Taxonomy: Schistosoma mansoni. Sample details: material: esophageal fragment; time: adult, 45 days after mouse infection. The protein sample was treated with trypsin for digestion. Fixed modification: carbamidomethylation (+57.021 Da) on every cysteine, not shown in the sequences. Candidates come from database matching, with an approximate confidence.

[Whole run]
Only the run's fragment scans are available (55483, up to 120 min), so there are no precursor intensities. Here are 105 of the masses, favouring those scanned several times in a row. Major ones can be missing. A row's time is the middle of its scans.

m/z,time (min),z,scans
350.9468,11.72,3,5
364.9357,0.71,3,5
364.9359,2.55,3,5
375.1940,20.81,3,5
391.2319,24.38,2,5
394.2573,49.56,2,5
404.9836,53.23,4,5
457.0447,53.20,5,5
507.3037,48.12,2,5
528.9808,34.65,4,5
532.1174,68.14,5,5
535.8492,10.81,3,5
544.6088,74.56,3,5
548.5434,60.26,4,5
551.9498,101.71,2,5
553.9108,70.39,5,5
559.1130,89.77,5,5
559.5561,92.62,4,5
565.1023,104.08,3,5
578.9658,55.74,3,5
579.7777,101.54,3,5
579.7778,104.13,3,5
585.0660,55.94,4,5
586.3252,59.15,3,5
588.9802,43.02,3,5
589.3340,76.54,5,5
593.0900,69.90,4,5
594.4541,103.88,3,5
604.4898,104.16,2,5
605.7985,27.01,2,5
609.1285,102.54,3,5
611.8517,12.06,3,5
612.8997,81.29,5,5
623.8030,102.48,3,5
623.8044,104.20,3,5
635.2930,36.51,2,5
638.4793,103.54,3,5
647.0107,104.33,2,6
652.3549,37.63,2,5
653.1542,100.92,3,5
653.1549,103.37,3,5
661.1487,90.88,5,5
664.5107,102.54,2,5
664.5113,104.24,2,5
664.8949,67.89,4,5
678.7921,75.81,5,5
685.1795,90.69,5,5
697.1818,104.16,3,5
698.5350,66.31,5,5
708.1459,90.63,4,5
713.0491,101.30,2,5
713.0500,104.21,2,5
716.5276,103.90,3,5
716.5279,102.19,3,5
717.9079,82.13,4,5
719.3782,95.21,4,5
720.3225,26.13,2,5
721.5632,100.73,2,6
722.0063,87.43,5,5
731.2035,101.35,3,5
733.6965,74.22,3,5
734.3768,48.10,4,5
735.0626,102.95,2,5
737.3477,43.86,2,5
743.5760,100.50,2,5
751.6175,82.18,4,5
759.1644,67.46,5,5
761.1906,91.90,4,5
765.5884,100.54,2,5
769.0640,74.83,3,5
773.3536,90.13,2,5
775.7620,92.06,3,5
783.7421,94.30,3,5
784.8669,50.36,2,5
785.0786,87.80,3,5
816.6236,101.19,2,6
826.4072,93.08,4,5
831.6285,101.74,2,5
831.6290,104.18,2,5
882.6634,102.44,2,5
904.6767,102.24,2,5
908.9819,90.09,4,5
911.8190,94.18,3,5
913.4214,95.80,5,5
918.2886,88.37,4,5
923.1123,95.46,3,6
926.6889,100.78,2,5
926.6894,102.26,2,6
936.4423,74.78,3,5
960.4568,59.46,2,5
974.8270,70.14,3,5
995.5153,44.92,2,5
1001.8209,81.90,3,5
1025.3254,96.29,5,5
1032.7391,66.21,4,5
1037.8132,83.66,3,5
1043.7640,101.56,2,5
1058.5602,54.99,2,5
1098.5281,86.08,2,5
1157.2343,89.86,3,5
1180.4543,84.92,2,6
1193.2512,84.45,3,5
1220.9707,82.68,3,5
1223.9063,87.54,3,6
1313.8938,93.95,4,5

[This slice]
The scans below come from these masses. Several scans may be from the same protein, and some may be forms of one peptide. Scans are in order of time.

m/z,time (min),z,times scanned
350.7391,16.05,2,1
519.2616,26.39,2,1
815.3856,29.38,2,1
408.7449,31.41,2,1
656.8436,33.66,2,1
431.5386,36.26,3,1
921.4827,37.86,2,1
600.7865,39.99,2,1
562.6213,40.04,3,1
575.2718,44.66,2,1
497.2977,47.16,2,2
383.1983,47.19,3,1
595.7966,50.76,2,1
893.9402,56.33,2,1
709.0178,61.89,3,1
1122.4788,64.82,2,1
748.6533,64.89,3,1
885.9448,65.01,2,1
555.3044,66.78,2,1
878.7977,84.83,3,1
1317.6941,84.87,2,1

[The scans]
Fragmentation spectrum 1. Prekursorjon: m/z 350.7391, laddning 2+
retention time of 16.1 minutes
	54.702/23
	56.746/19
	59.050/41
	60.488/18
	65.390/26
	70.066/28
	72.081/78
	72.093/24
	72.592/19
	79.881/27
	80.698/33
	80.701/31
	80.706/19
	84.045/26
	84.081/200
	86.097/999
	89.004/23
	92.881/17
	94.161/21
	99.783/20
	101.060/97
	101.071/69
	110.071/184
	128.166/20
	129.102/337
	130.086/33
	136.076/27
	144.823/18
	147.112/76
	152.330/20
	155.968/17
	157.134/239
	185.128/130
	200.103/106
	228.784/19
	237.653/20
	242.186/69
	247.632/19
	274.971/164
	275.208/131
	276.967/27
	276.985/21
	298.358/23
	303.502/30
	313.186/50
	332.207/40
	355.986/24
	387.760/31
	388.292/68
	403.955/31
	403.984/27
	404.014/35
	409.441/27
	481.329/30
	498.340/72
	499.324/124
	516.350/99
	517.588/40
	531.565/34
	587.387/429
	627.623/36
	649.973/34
Possible sequences: unidentified

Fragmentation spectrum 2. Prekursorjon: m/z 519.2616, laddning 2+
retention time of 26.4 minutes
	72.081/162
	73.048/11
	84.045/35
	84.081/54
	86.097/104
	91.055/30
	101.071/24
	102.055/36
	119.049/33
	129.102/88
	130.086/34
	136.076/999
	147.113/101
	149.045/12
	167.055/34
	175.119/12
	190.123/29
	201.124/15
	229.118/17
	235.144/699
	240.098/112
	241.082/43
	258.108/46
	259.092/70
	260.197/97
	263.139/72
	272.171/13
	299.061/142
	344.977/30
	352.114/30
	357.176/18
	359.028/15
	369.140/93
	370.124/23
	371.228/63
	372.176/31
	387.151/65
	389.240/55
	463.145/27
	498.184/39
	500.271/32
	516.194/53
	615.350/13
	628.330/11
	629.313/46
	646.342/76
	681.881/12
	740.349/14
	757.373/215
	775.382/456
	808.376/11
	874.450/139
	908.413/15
Possible sequences:
- YVEQEELK | confident, 99%
From: Tegumental antigen (SmTAL7, I4EC26)
Fragment annotation: Imm-Y at 136.076, a2 at 235.144, y6 at 775.382, y6-H2O at 757.373, Imm-V at 72.081, y7 at 874.450, int. EQ-H2O at 240.098, Imm-L/I at 86.097, y1 at 147.113, y2 at 260.197, int. EQE-H2O at 369.140, y1-H2O at 129.102, y5 at 646.342, b2 at 263.139, int. EE at 259.092, int. EQE at 387.151, y3-H2O at 371.228, y3 at 389.240, Imm-K-NH3 at 84.081, int. EQEE at 516.194, int. EQ at 258.108, y5-NH3 at 629.313, int. EE-H2O at 241.082, Imm-E at 102.055, Imm-E-H2O at 84.045, y1-NH3 at 130.086, y4-H2O at 500.271, int. EEL at 372.176, Imm-Q at 101.071, int. VEQ at 357.176, int. VE at 229.118, int. VE-CO at 201.124, y5-H2O at 628.330

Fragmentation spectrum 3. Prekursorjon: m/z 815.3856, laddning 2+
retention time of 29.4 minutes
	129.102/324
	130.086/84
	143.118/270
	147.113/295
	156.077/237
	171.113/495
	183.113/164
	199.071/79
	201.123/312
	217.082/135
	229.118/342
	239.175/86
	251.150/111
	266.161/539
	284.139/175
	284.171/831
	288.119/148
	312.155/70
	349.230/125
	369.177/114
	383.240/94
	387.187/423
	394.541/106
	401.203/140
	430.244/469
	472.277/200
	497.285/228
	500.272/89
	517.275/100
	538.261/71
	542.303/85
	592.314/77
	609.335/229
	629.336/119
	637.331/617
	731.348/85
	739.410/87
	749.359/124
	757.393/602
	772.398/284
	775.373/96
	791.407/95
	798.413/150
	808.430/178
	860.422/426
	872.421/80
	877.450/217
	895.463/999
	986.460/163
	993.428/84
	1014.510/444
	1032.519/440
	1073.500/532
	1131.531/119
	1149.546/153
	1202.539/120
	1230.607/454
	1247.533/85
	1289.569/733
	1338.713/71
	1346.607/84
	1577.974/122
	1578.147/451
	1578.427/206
Possible sequences:
- VATDLHSS[Phospho]LENVHK | fairly confident, 95%
From: Tegumental antigen (SmTAL7, I4EC26)
Fragment annotation: y8-H3PO4 at 895.463, y2 at 284.171, b6 at 637.331, y2-H2O at 266.161, b2 at 171.113, y9-H3PO4 at 1032.519, b4 at 387.187, y1-H2O at 129.102, y1 at 147.113, a2 at 143.118, a6 at 609.335, y4 at 497.285, a5 at 472.277, y7-H3PO4 at 808.430, b11-H3PO4 at 1149.546, int. ATD at 288.119, int. ATDL at 401.203, b4-H2O at 369.177, y3 at 383.240, b5 at 500.272, y6 at 739.410, b11 at 1247.533, b12 at 1346.607, y1-NH3 at 130.086

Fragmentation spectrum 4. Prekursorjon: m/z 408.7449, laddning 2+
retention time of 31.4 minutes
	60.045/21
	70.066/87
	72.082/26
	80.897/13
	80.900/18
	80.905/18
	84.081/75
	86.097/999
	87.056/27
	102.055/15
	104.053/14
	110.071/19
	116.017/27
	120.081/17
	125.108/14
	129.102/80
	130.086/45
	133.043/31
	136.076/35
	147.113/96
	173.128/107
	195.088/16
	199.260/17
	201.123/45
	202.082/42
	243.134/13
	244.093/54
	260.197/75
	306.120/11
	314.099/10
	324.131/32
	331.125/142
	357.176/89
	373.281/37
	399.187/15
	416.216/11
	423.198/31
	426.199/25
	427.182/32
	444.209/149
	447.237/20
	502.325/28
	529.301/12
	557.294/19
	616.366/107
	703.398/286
Possible sequences:
- LSNELIK | confident, 99%
From: Tegumental antigen (SmTAL7, I4EC26)
Fragment annotation: Imm-L/I at 86.097, y6 at 703.398, b4 at 444.209, int. SNE at 331.125, a2 at 173.128, y5 at 616.366, y1 at 147.113, int. NEL at 357.176, y1-H2O at 129.102, Imm-K-NH3 at 84.081, y2 at 260.197, int. NE at 244.093, y1-NH3 at 130.086, b2 at 201.123, int. SN at 202.082, y3 at 373.281, b4-NH3 at 427.182, y4 at 502.325, Imm-N at 87.056, b4-H2O at 426.199, Imm-S at 60.045, b5 at 557.294, Imm-E at 102.055, int. EL at 243.134, a5 at 529.301, a4 at 416.216

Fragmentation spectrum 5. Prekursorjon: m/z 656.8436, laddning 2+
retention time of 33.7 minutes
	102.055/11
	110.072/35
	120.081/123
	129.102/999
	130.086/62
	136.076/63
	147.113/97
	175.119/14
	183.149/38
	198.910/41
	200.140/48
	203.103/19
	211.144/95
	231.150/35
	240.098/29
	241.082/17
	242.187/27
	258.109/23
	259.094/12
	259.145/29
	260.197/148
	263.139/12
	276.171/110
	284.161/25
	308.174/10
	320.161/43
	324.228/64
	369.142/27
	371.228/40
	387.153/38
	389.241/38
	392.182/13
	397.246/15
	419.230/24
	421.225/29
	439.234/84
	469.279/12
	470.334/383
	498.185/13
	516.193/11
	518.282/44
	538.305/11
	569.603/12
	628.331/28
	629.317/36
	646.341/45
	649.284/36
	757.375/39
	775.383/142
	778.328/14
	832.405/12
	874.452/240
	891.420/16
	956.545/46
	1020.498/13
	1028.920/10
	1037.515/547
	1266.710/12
Compared with scan 2, the neutral mass is about 275.16 Da heavier. The peaks in common include scan 2's y1, y2, y3, y5, y6 and y7. Shifted by that mass: scan 2's b2 to 538.305 (b4 here).
Possible sequences:
- FKYVEQEELK | confident, 99%
From: Tegumental antigen (SmTAL7, I4EC26)
Fragment annotation: y1-H2O at 129.102, y8 at 1037.515, y7 at 874.452, y2 at 260.197, y6 at 775.383, Imm-F at 120.081, b2 at 276.171, y1 at 147.113, b3 at 439.234, Imm-Y at 136.076, y1-NH3 at 130.086, y5 at 646.341, y4 at 518.282, y3-H2O at 371.228, y6-H2O at 757.375, int. EQE at 387.153, y3 at 389.241, y5-NH3 at 629.317, b2-NH3 at 259.145, b3-H2O at 421.225, int. EQ-H2O at 240.098, y5-H2O at 628.331, int. EQE-H2O at 369.142, y2-H2O at 242.187, int. EQ at 258.109, int. EE-H2O at 241.082, int. YVE at 392.182, y8-NH3 at 1020.498, int. YV at 263.139, int. EE at 259.094, Imm-E at 102.055, int. EQEE at 516.193, b4 at 538.305

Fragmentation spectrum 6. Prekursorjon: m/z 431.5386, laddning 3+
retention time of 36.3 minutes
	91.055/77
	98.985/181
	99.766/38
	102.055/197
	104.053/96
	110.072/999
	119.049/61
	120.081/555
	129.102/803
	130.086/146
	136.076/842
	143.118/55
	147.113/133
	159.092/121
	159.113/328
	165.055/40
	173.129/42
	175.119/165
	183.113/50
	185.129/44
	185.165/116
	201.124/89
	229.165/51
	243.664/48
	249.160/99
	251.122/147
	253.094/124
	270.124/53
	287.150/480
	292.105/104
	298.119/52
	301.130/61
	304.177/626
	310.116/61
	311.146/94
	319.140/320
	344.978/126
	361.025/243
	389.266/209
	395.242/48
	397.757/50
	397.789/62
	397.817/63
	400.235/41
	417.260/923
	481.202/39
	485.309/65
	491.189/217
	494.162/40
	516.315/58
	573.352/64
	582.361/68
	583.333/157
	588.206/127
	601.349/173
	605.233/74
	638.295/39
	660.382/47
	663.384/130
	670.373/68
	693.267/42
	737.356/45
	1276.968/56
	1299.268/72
Possible sequences:
- FRLPSSNGDHY | confident, 99%
From: Putative chloride intracellular channel (G4VGU2)
Fragment annotation: Imm-H at 110.072, b3 at 417.260, Imm-Y at 136.076, b2 at 304.177, Imm-F at 120.081, b2-NH3 at 287.150, y2 at 319.140, y4 at 491.189, a3 at 389.266, b5 at 601.349, b5-H2O at 583.333, y5-NH3 at 588.206, int. DH at 253.094, y5 at 605.233, b6-H2O at 670.373, a5 at 573.352, int. GDH at 310.116, y2-H2O at 301.130, b3-NH3 at 400.235

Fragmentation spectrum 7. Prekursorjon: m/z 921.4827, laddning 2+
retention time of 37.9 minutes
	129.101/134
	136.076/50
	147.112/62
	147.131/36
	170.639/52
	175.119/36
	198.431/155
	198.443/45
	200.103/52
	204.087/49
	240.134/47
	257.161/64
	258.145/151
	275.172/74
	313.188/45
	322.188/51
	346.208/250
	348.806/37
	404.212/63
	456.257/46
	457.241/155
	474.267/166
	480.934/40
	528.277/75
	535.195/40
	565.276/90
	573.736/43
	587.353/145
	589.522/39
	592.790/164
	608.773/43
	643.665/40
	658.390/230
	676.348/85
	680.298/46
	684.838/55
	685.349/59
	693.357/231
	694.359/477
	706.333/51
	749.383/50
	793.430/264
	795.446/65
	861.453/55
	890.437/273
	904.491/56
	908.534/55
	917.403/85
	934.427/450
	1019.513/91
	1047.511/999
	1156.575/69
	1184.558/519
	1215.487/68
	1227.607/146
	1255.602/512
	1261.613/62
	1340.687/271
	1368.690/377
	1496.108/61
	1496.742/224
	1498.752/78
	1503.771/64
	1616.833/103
Possible sequences:
- RLEEYNELHALQAQK | confident, 99%
From: ATP synthase F(0) complex subunit e, mitochondrial (G4VJN6)
Fragment annotation: b8 at 1047.511, b9 at 1184.558, b10 at 1255.602, b7 at 934.427, b11 at 1368.690, a11 at 1340.687, y3 at 346.208, y6 at 658.390, b12 at 1496.742, y4 at 474.267, b9^2 at 592.790, y4-NH3 at 457.241, y2-NH3 at 258.145, a10 at 1227.607, y5 at 587.353, y1-H2O at 129.101, a8 at 1019.513, b7-NH3 at 917.403, b4 at 528.277, y2 at 275.172, a9 at 1156.575, y7 at 795.446, y2-H2O at 257.161, y1 at 147.112, y8 at 908.534, b11^2 at 684.838, int. QA at 200.103, int. LHA at 322.188, Imm-Y at 136.076, y4-H2O at 456.257, int. ALQ at 313.188

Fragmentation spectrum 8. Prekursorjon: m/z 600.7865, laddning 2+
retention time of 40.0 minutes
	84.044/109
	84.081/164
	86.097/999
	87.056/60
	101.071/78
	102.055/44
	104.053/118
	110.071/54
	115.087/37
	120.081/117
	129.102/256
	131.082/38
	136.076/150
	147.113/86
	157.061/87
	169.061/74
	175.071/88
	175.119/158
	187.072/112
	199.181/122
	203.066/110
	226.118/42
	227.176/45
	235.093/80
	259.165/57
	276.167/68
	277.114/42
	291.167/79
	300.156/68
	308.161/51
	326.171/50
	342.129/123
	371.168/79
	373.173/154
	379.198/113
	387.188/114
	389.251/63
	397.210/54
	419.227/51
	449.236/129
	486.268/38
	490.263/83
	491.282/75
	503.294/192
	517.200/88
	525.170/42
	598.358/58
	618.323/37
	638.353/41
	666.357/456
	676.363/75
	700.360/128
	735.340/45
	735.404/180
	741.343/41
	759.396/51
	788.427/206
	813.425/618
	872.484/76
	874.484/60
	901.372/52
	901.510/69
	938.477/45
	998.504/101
Possible sequences:
- SDGQFYNITR | confident, 99%
From: GYF domain-containing protein (A0A3Q0KJR8)
Fragment annotation: Imm-L/I at 86.097, y6 at 813.425, y5 at 666.357, y4 at 503.294, y1 at 175.119, Imm-Y at 136.076, Imm-F at 120.081, b2 at 203.066, Imm-Q-NH3 at 84.044, y8 at 998.504, a2 at 175.071, b5-H2O at 517.200, Imm-Q at 101.071, y2 at 276.167, y3 at 389.251, Imm-N at 87.056, y4-NH3 at 486.268

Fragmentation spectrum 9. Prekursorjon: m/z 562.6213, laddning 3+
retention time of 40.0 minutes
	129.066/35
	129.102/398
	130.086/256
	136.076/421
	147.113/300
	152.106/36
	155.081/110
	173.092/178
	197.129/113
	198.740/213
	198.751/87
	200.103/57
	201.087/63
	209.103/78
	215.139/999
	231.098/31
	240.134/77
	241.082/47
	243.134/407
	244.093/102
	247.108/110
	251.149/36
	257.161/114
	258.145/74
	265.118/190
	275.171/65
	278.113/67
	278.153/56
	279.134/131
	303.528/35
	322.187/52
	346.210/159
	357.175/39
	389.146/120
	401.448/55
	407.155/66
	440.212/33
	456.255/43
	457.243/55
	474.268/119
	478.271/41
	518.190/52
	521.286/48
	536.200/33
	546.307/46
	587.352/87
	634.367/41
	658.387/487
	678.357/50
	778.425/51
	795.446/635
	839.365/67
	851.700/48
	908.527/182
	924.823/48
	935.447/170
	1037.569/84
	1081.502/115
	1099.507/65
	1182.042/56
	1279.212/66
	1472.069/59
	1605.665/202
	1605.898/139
Against scan 7, this peptide measures about 156.11 Da lighter. Recurring here: that scan's y1, y2, y3, y4, y5, y6, y7 and y8. Shifted by that mass: that scan's b10 to 1099.507 (b9 here).
Possible sequences:
- LEEYNELHALQAQK | confident, 99%
From: ATP synthase F(0) complex subunit e, mitochondrial (G4VJN6)
Fragment annotation: a2 at 215.139, y7 at 795.446, y6 at 658.387, Imm-Y at 136.076, b2 at 243.134, y1-H2O at 129.102, y1 at 147.113, y1-NH3 at 130.086, y8 at 908.527, y3 at 346.210, int. EYN-H2O at 389.146, y4 at 474.268, b9-H2O at 1081.502, y2-H2O at 257.161, int. NE at 244.093, y5 at 587.352, y9 at 1037.569, int. HA at 209.103, y2-NH3 at 258.145, int. YN at 278.113, int. EYN at 407.155, y2 at 275.171, b9 at 1099.507, int. QA at 200.103, y4-NH3 at 457.243, int. LHA at 322.187, y7-NH3 at 778.425, y4-H2O at 456.255, int. NEL at 357.175, int. LH at 251.149, int. EEYN at 536.200

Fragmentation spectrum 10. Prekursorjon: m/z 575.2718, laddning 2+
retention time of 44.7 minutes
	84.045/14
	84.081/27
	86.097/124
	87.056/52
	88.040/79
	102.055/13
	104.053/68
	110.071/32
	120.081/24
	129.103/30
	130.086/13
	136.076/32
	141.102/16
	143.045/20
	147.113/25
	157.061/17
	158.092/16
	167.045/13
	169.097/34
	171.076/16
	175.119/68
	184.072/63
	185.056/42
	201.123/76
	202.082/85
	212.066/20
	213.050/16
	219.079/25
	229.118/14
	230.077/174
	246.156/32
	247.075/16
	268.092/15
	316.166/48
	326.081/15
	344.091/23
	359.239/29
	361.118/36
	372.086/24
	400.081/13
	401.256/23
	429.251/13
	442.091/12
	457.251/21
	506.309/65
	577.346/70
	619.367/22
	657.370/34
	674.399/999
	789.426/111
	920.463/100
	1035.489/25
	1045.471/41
Possible sequences:
- NDMDPAFIAR | confident, 99%
From: Tegumental antigen (SmTAL7, I4EC26)
Fragment annotation: y6 at 674.399, b2 at 230.077, Imm-L/I at 86.097, y7 at 789.426, y8 at 920.463, a2 at 202.082, Imm-D at 88.040, y5 at 577.346, y1 at 175.119, Imm-M at 104.053, y4 at 506.309, a1 at 87.056, int. PAF at 316.166, b3 at 361.118, int. PA at 169.097, y6-NH3 at 657.370, y2 at 246.156, y3 at 359.239, y9 at 1035.489, int. DM-CO at 219.079, Imm-F at 120.081, b3-NH3 at 344.091, b2-H2O at 212.066, int. DM at 247.075, b2-NH3 at 213.050, int. PA-CO at 141.102, y1-NH3 at 158.092, int. PAFI at 429.251

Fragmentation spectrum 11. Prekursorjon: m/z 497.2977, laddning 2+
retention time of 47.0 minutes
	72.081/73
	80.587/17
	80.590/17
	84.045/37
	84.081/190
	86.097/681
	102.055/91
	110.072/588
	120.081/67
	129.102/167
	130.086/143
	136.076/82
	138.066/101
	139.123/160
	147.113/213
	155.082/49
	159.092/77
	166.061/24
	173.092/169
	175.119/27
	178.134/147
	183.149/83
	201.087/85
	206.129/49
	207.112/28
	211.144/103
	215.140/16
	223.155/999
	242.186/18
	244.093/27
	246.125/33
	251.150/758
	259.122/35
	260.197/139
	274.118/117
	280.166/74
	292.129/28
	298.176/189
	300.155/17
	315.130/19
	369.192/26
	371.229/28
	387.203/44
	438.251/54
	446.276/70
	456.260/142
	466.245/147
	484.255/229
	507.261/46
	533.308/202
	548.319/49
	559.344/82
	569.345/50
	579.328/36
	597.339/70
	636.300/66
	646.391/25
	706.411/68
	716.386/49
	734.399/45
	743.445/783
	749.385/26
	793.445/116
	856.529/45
Possible sequences:
- HLPISWIK | confident, 99%
From: Putative chloride intracellular channel (G4VGU2)
Fragment annotation: a2 at 223.155, y6 at 743.445, b2 at 251.150, Imm-L/I at 86.097, Imm-H at 110.072, int. PISW at 484.255, y1 at 147.113, y4 at 533.308, Imm-K-NH3 at 84.081, int. PIS at 298.176, y1-H2O at 129.102, y1-NH3 at 130.086, y2 at 260.197, int. SW at 274.118, int. LP at 211.144, int. LP-CO at 183.149, Imm-W at 159.092, int. PIS-H2O at 280.166, int. PISWI at 597.339, y3 at 446.276, b6-H2O at 716.386, b5 at 548.319, b6 at 734.399, y7 at 856.529, int. ISW at 387.203, int. SW-CO at 246.125, int. ISW-H2O at 369.192, y5 at 646.391, y2-H2O at 242.186

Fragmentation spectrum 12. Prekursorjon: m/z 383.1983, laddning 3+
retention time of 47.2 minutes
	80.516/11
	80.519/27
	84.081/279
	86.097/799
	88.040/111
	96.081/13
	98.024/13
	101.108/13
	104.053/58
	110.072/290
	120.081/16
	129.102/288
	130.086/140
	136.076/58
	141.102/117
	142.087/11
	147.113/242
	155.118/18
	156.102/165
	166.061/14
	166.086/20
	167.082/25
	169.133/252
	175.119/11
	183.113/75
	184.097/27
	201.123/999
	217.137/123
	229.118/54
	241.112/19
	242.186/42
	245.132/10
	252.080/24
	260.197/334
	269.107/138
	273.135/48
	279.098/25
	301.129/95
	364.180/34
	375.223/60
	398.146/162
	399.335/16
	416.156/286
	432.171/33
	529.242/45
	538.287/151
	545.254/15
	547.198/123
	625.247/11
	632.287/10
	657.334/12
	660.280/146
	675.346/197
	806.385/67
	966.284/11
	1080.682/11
Possible sequences:
- DILMHYDLK | confident, 99%
From: Putative chloride intracellular channel (G4VGU2)
Fragment annotation: a2 at 201.123, Imm-L/I at 86.097, y2 at 260.197, Imm-H at 110.072, y1-H2O at 129.102, int. HYD at 416.156, Imm-K-NH3 at 84.081, y1 at 147.113, y5 at 675.346, y4 at 538.287, y1-NH3 at 130.086, int. MH at 269.107, int. MHYD at 547.198, int. LM-CO at 217.137, a1 at 88.040, int. HY at 301.129, y6 at 806.385, y3 at 375.223, Imm-Y at 136.076, Imm-M at 104.053, b2 at 229.118, int. HY-CO at 273.135, int. HYDL at 529.242, y2-H2O at 242.186, int. MHY at 432.171, int. YD at 279.098, int. MH-CO at 241.112, int. LMHY at 545.254, Imm-K at 101.108, y5-H2O at 657.334, int. LM at 245.132

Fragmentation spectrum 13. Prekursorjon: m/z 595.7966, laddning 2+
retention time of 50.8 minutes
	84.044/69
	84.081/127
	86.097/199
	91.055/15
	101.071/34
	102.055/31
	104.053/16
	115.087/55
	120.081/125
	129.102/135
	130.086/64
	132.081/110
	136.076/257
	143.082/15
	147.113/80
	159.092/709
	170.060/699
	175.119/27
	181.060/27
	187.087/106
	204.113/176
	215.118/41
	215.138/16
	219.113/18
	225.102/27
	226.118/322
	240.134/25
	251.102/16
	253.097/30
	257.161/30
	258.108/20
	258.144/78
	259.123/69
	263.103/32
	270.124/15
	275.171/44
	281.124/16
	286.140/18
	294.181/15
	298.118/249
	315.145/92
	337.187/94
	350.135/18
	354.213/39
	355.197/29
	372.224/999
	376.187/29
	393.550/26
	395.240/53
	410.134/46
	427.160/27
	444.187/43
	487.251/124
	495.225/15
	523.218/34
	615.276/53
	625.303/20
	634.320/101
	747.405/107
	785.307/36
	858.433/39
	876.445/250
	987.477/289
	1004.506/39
Possible sequences:
- WQELFDPQK | confident, 99%
From: Tegumental antigen (SmTAL7, I4EC26)
Fragment annotation: y3 at 372.224, Imm-W at 159.092, int. PQ at 226.118, y8-NH3 at 987.477, y7 at 876.445, b2-NH3 at 298.118, Imm-L/I at 86.097, y1-H2O at 129.102, Imm-K-NH3 at 84.081, Imm-F at 120.081, y4 at 487.251, y6 at 747.405, y5 at 634.320, b2 at 315.145, y1 at 147.113, y2-NH3 at 258.144, Imm-E-H2O at 84.044, y1-NH3 at 130.086, y2 at 275.171, b3 at 444.187, y3-H2O at 354.213, y7-H2O at 858.433, y8 at 1004.506, Imm-Q at 101.071, int. FD at 263.103, Imm-E at 102.055, y2-H2O at 257.161, int. LFD at 376.187, y3-NH3 at 355.197, b3-NH3 at 427.160, int. QE at 258.108

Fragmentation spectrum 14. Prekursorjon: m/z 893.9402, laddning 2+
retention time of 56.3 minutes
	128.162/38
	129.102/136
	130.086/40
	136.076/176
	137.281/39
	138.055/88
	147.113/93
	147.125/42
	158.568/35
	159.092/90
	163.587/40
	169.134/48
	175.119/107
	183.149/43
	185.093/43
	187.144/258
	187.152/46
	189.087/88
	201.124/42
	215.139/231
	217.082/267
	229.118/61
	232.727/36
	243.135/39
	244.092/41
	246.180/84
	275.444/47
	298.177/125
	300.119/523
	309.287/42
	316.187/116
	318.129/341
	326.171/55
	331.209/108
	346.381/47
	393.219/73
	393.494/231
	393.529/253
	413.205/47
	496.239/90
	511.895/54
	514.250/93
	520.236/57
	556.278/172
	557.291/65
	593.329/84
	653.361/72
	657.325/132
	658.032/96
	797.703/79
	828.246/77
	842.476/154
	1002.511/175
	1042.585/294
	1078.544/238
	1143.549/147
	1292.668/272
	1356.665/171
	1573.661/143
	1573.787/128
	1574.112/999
Possible sequences:
- SETITIDELQTYM[Oxidation]VK | confident, 99%
From: Tegumental antigen (SmTAL7, I4EC26)
Fragment annotation: b3-H2O at 300.119, b3 at 318.129, y11-CH4SO at 1292.668, b2 at 217.082, y9-CH4SO at 1078.544, Imm-Y at 136.076, b9 at 1002.511, y4 at 556.278, y11 at 1356.665, y1-H2O at 129.102, y5 at 657.325, int. TIT-H2O at 298.177, int. TIT at 316.187, b5-H2O at 514.250, y1 at 147.113, a2 at 189.087, y2 at 246.180, y5-CH4SO at 593.329, y3 at 393.219, b4-H2O at 413.205, y1-NH3 at 130.086

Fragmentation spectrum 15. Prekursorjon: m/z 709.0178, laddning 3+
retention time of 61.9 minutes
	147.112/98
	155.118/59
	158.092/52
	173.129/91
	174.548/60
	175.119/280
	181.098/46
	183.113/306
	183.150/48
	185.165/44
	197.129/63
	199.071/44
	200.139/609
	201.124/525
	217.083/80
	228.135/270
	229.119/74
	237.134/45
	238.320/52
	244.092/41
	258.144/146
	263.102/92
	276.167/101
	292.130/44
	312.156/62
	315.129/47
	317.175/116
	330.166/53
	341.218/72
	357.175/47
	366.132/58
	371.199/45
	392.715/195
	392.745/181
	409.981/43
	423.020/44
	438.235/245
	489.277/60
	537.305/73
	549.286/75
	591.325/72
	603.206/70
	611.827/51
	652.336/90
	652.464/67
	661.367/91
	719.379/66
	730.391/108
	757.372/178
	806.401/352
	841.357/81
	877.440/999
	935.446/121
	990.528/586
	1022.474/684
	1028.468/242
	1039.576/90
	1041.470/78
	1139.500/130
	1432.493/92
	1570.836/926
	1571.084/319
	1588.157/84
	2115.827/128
Possible sequences:
- VTELADQLVQGGDFDVYQK | confident, 99%
From: GYF domain-containing protein (A0A3Q0KJR8)
Fragment annotation: b2 at 201.124, b2-H2O at 183.113, y3 at 438.235, y9 at 1028.468, b7 at 757.372, y2-NH3 at 258.144, y10-NH3 at 1139.500, y1 at 147.112, a2 at 173.129, y5 at 652.336, y4 at 537.305, int. QLV at 341.218, b3-H2O at 312.156, b3 at 330.166, int. DQL at 357.175, int. ADQ at 315.129

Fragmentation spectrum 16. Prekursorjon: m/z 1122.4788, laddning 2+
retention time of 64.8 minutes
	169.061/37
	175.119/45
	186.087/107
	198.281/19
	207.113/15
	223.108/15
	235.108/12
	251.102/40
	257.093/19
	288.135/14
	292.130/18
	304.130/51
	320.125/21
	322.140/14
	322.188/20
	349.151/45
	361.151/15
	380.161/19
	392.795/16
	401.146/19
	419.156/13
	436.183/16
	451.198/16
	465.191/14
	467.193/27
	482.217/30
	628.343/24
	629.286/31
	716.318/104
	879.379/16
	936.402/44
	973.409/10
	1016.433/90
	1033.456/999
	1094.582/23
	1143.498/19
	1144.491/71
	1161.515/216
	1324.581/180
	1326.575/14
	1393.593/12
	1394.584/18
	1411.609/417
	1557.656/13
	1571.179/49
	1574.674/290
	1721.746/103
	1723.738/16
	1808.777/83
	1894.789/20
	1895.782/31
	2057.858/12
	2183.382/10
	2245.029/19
Possible sequences:
- GQYSSFYSYQPGYSFCFR | confident, 99%
From: Tegumental antigen (SmTAL7, I4EC26)
Fragment annotation: y8 at 1033.456, y11 at 1411.609, y12 at 1574.674, y9 at 1161.515, y10 at 1324.581, b2 at 186.087, y5 at 716.318, y13 at 1721.746, y8-NH3 at 1016.433, y14 at 1808.777, y9-NH3 at 1144.491, int. SSF-H2O at 304.130, y1 at 175.119, b3 at 349.151, y7 at 936.402, int. YS at 251.102, b2-NH3 at 169.061, y4 at 629.286, y3 at 482.217, y2 at 322.188, y9-H2O at 1143.498, int. QY at 292.130, y11-NH3 at 1394.584, y6 at 879.379, b4 at 436.183, int. YS-CO at 223.108, int. SF-CO at 207.113, y3-NH3 at 465.191, int. SSF at 322.140, y12-NH3 at 1557.656, b4-NH3 at 419.156, int. SF at 235.108, y11-H2O at 1393.593

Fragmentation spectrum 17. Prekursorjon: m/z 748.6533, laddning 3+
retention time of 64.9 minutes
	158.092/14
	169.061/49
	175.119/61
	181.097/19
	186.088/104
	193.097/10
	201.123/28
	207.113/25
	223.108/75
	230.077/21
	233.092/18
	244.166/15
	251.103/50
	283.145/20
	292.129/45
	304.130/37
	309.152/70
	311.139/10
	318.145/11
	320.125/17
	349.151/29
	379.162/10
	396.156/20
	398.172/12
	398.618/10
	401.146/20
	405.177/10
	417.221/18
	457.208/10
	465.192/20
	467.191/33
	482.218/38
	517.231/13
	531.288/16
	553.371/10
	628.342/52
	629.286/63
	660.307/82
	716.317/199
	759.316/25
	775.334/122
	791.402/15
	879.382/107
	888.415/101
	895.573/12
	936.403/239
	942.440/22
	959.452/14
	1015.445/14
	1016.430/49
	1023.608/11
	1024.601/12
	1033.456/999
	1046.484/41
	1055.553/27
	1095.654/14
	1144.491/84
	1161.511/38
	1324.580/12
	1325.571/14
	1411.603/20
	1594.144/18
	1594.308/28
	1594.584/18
Same neutral mass as scan 16, at another charge and at about the same time. Shared peaks include scan 16's y4, y5, y6, y7, y8, y9, y10 and y11.
Possible sequences:
- GQYSSFYSYQPGYSFCFR | confident, 99%
From: Tegumental antigen (SmTAL7, I4EC26)
Fragment annotation: y8 at 1033.456, y7 at 936.403, y5 at 716.317, y6 at 879.382, b2 at 186.088, y9-NH3 at 1144.491, int. YS-CO at 223.108, y4 at 629.286, y1 at 175.119, int. YS at 251.103, y8-NH3 at 1016.430, b2-NH3 at 169.061, int. QY at 292.129, y9 at 1161.511, y3 at 482.218, b3 at 349.151, y3-NH3 at 465.192, int. FY-CO at 283.145, y11 at 1411.603, int. YS-H2O at 233.092, y8-H2O at 1015.445, a2 at 158.092, y8^2 at 517.231, y10 at 1324.580, int. SFY at 398.172, int. PGY at 318.145, int. FY at 311.139, int. QYS at 379.162, int. PGYS at 405.177

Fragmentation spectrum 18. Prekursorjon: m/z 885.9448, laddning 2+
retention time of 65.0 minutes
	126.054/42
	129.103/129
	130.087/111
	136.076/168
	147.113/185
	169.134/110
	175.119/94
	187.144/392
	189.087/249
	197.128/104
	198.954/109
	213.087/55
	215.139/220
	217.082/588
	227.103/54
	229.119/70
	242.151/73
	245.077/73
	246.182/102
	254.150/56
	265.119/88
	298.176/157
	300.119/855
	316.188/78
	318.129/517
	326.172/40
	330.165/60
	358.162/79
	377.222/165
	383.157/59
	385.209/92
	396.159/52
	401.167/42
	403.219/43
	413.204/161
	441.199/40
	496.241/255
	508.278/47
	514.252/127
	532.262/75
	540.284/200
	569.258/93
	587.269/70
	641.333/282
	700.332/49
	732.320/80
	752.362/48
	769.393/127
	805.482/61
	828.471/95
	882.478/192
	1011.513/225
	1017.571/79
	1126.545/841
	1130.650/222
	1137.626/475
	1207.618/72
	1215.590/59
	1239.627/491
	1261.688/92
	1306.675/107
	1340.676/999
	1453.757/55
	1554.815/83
Relative to scan 14, the neutral mass is about 15.99 Da lighter. The peaks in common include scan 14's b2, b3, y1 and y2. Shifted by that mass: that scan's y3 to 377.222, y4 to 540.284, y5 to 641.333, y11 to 1340.676.
Possible sequences:
- SETITIDELQTYMVK | confident, 99%
From: Tegumental antigen (SmTAL7, I4EC26)
Fragment annotation: y11 at 1340.676, b3-H2O at 300.119, y9 at 1126.545, b2 at 217.082, b3 at 318.129, y10 at 1239.627, int. TI-CO at 187.144, y5 at 641.333, a2 at 189.087, y8 at 1011.513, int. TI at 215.139, y4 at 540.284, y7 at 882.478, y1 at 147.113, Imm-Y at 136.076, y3 at 377.222, b4-H2O at 413.204, int. TIT-H2O at 298.176, y1-H2O at 129.103, y6 at 769.393, b5-H2O at 514.252, y1-NH3 at 130.087, int. TI-H2O at 197.128, y2 at 246.182, int. TY at 265.119, y13 at 1554.815, int. IDE at 358.162, int. TIT at 316.188, b5 at 532.262, int. LQ at 242.151, int. DE at 245.077, int. ID at 229.119, int. TID at 330.165, y12 at 1453.757, int. TYM at 396.159, y6-NH3 at 752.362

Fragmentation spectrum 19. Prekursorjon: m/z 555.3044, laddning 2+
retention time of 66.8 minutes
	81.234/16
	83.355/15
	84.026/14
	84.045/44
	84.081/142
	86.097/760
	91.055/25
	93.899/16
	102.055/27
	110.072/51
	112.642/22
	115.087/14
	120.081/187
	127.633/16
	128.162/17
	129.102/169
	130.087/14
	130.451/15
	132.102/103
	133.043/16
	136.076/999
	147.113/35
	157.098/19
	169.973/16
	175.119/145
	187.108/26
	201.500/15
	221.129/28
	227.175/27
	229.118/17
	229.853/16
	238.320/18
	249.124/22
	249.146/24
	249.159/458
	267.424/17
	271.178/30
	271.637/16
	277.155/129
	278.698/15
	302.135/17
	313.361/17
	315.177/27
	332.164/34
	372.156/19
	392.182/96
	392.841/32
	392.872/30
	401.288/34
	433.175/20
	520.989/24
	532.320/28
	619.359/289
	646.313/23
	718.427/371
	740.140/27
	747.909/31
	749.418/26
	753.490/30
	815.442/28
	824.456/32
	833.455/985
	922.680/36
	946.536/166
Possible sequences:
- YLDVSMLLR | confident, 99%
From: Mitochondrial import inner membrane translocase subunit (A0A5K4F8L2)
Fragment annotation: Imm-Y at 136.076, y7 at 833.455, Imm-L/I at 86.097, a2 at 249.159, y6 at 718.427, y5 at 619.359, y8 at 946.536, y1 at 175.119, b2 at 277.155, b3 at 392.182, int. SML at 332.164, y3 at 401.288, y2-NH3 at 271.178, y7-H2O at 815.442, int. LL at 227.175, int. VS at 187.108, int. DVSM at 433.175, int. DVS at 302.135, int. LD at 229.118

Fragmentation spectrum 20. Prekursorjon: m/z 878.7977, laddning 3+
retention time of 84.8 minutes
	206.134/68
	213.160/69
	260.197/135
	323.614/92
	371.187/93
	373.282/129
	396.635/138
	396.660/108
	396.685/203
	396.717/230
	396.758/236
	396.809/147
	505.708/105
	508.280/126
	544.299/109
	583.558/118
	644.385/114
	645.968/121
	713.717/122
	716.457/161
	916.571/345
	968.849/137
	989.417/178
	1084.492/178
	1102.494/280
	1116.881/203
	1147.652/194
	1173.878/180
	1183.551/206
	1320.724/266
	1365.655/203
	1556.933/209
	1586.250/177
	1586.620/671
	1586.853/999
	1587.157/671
Possible sequences:
- SGTINGEDASGLVISSTESLETLLIK | fairly confident, 90%
From: Putative chloride intracellular channel (G4VGU2)
Fragment annotation: y8 at 916.571, b12 at 1102.494, y12 at 1320.724, b13-H2O at 1183.551, b12-H2O at 1084.492, b11 at 989.417, y6 at 716.457, y2 at 260.197, y3 at 373.282

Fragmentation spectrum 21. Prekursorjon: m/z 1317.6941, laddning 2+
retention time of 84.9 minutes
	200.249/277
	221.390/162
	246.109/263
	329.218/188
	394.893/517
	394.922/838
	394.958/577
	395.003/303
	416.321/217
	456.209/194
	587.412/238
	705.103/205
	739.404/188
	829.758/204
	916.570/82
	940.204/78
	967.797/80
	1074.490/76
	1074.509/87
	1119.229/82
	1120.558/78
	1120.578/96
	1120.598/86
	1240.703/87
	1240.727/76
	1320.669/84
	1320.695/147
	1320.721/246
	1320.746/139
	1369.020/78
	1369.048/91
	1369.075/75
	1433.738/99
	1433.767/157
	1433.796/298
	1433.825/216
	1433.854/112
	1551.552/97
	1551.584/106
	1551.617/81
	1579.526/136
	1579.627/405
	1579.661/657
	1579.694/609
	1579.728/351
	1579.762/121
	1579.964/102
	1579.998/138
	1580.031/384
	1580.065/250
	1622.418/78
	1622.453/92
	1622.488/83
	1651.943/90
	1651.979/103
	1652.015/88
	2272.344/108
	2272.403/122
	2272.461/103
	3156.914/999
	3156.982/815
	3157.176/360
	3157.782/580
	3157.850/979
Possible sequences:
- SGTINGEDASGLVISSTESLETLLIK | tentative, 60%
From: Putative chloride intracellular channel (G4VGU2), if the peptide is right
Fragment annotation: y13 at 1433.796, b3 at 246.109, y12 at 1320.721, y5 at 587.412, b5-NH3 at 456.209, y8 at 916.570

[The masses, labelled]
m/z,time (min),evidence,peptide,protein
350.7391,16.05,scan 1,no label,-
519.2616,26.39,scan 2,YVEQEELK,SmTAL7
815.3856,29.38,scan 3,VATDLHSS[Phospho]LENVHK,SmTAL7
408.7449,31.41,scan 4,LSNELIK,SmTAL7
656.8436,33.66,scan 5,FKYVEQEELK,SmTAL7
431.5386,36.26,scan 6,FRLPSSNGDHY,Putative chloride intracellular channel (G4VGU2)
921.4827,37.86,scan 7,RLEEYNELHALQAQK,"ATP synthase F(0) complex subunit e, mitochondrial (G4VJN6)"
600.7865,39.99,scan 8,SDGQFYNITR,GYF domain-containing protein (A0A3Q0KJR8)
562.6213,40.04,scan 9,LEEYNELHALQAQK,"ATP synthase F(0) complex subunit e, mitochondrial (G4VJN6)"
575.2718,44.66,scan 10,NDMDPAFIAR,SmTAL7
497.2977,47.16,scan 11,HLPISWIK,Putative chloride intracellular channel (G4VGU2)
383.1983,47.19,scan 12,DILMHYDLK,Putative chloride intracellular channel (G4VGU2)
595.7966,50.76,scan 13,WQELFDPQK,SmTAL7
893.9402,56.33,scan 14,SETITIDELQTYM[Oxidation]VK,SmTAL7
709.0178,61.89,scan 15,VTELADQLVQGGDFDVYQK,GYF domain-containing protein (A0A3Q0KJR8)
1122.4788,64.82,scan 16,GQYSSFYSYQPGYSFCFR,SmTAL7
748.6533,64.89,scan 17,GQYSSFYSYQPGYSFCFR,SmTAL7
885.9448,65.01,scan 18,SETITIDELQTYMVK,SmTAL7
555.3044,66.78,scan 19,YLDVSMLLR,Mitochondrial import inner membrane translocase subunit (A0A5K4F8L2)
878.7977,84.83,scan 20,SGTINGEDASGLVISSTESLETLLIK,Putative chloride intracellular channel (G4VGU2)
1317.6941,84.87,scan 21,SGTINGEDASGLVISSTESLETLLIK (uncertain),"Putative chloride intracellular channel (G4VGU2), if the peptide is right"

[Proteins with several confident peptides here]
- Scans 2, 3, 4, 5, 10, 13, 14, 16, 17 and 18: 8 peptides of Tegumental antigen (SmTAL7, I4EC26). These scans cover residues 19-52, 74-97, 118-124 and 184-201 of its 215 residues.
- Scans 6, 11, 12 and 20: 4 peptides of Putative chloride intracellular channel (G4VGU2). These scans cover residues 69-102, 222-230 and 254-264 of its 264 residues. Scan 21 may belong here too.
- Scans 7 and 9: 2 peptides of ATP synthase F(0) complex subunit e, mitochondrial (G4VJN6). These scans cover residues 60-74 of its 89 residues.
- Scans 8 and 15: 2 peptides of GYF domain-containing protein (A0A3Q0KJR8). These scans cover residues 196-214 and 319-328 of its 335 residues.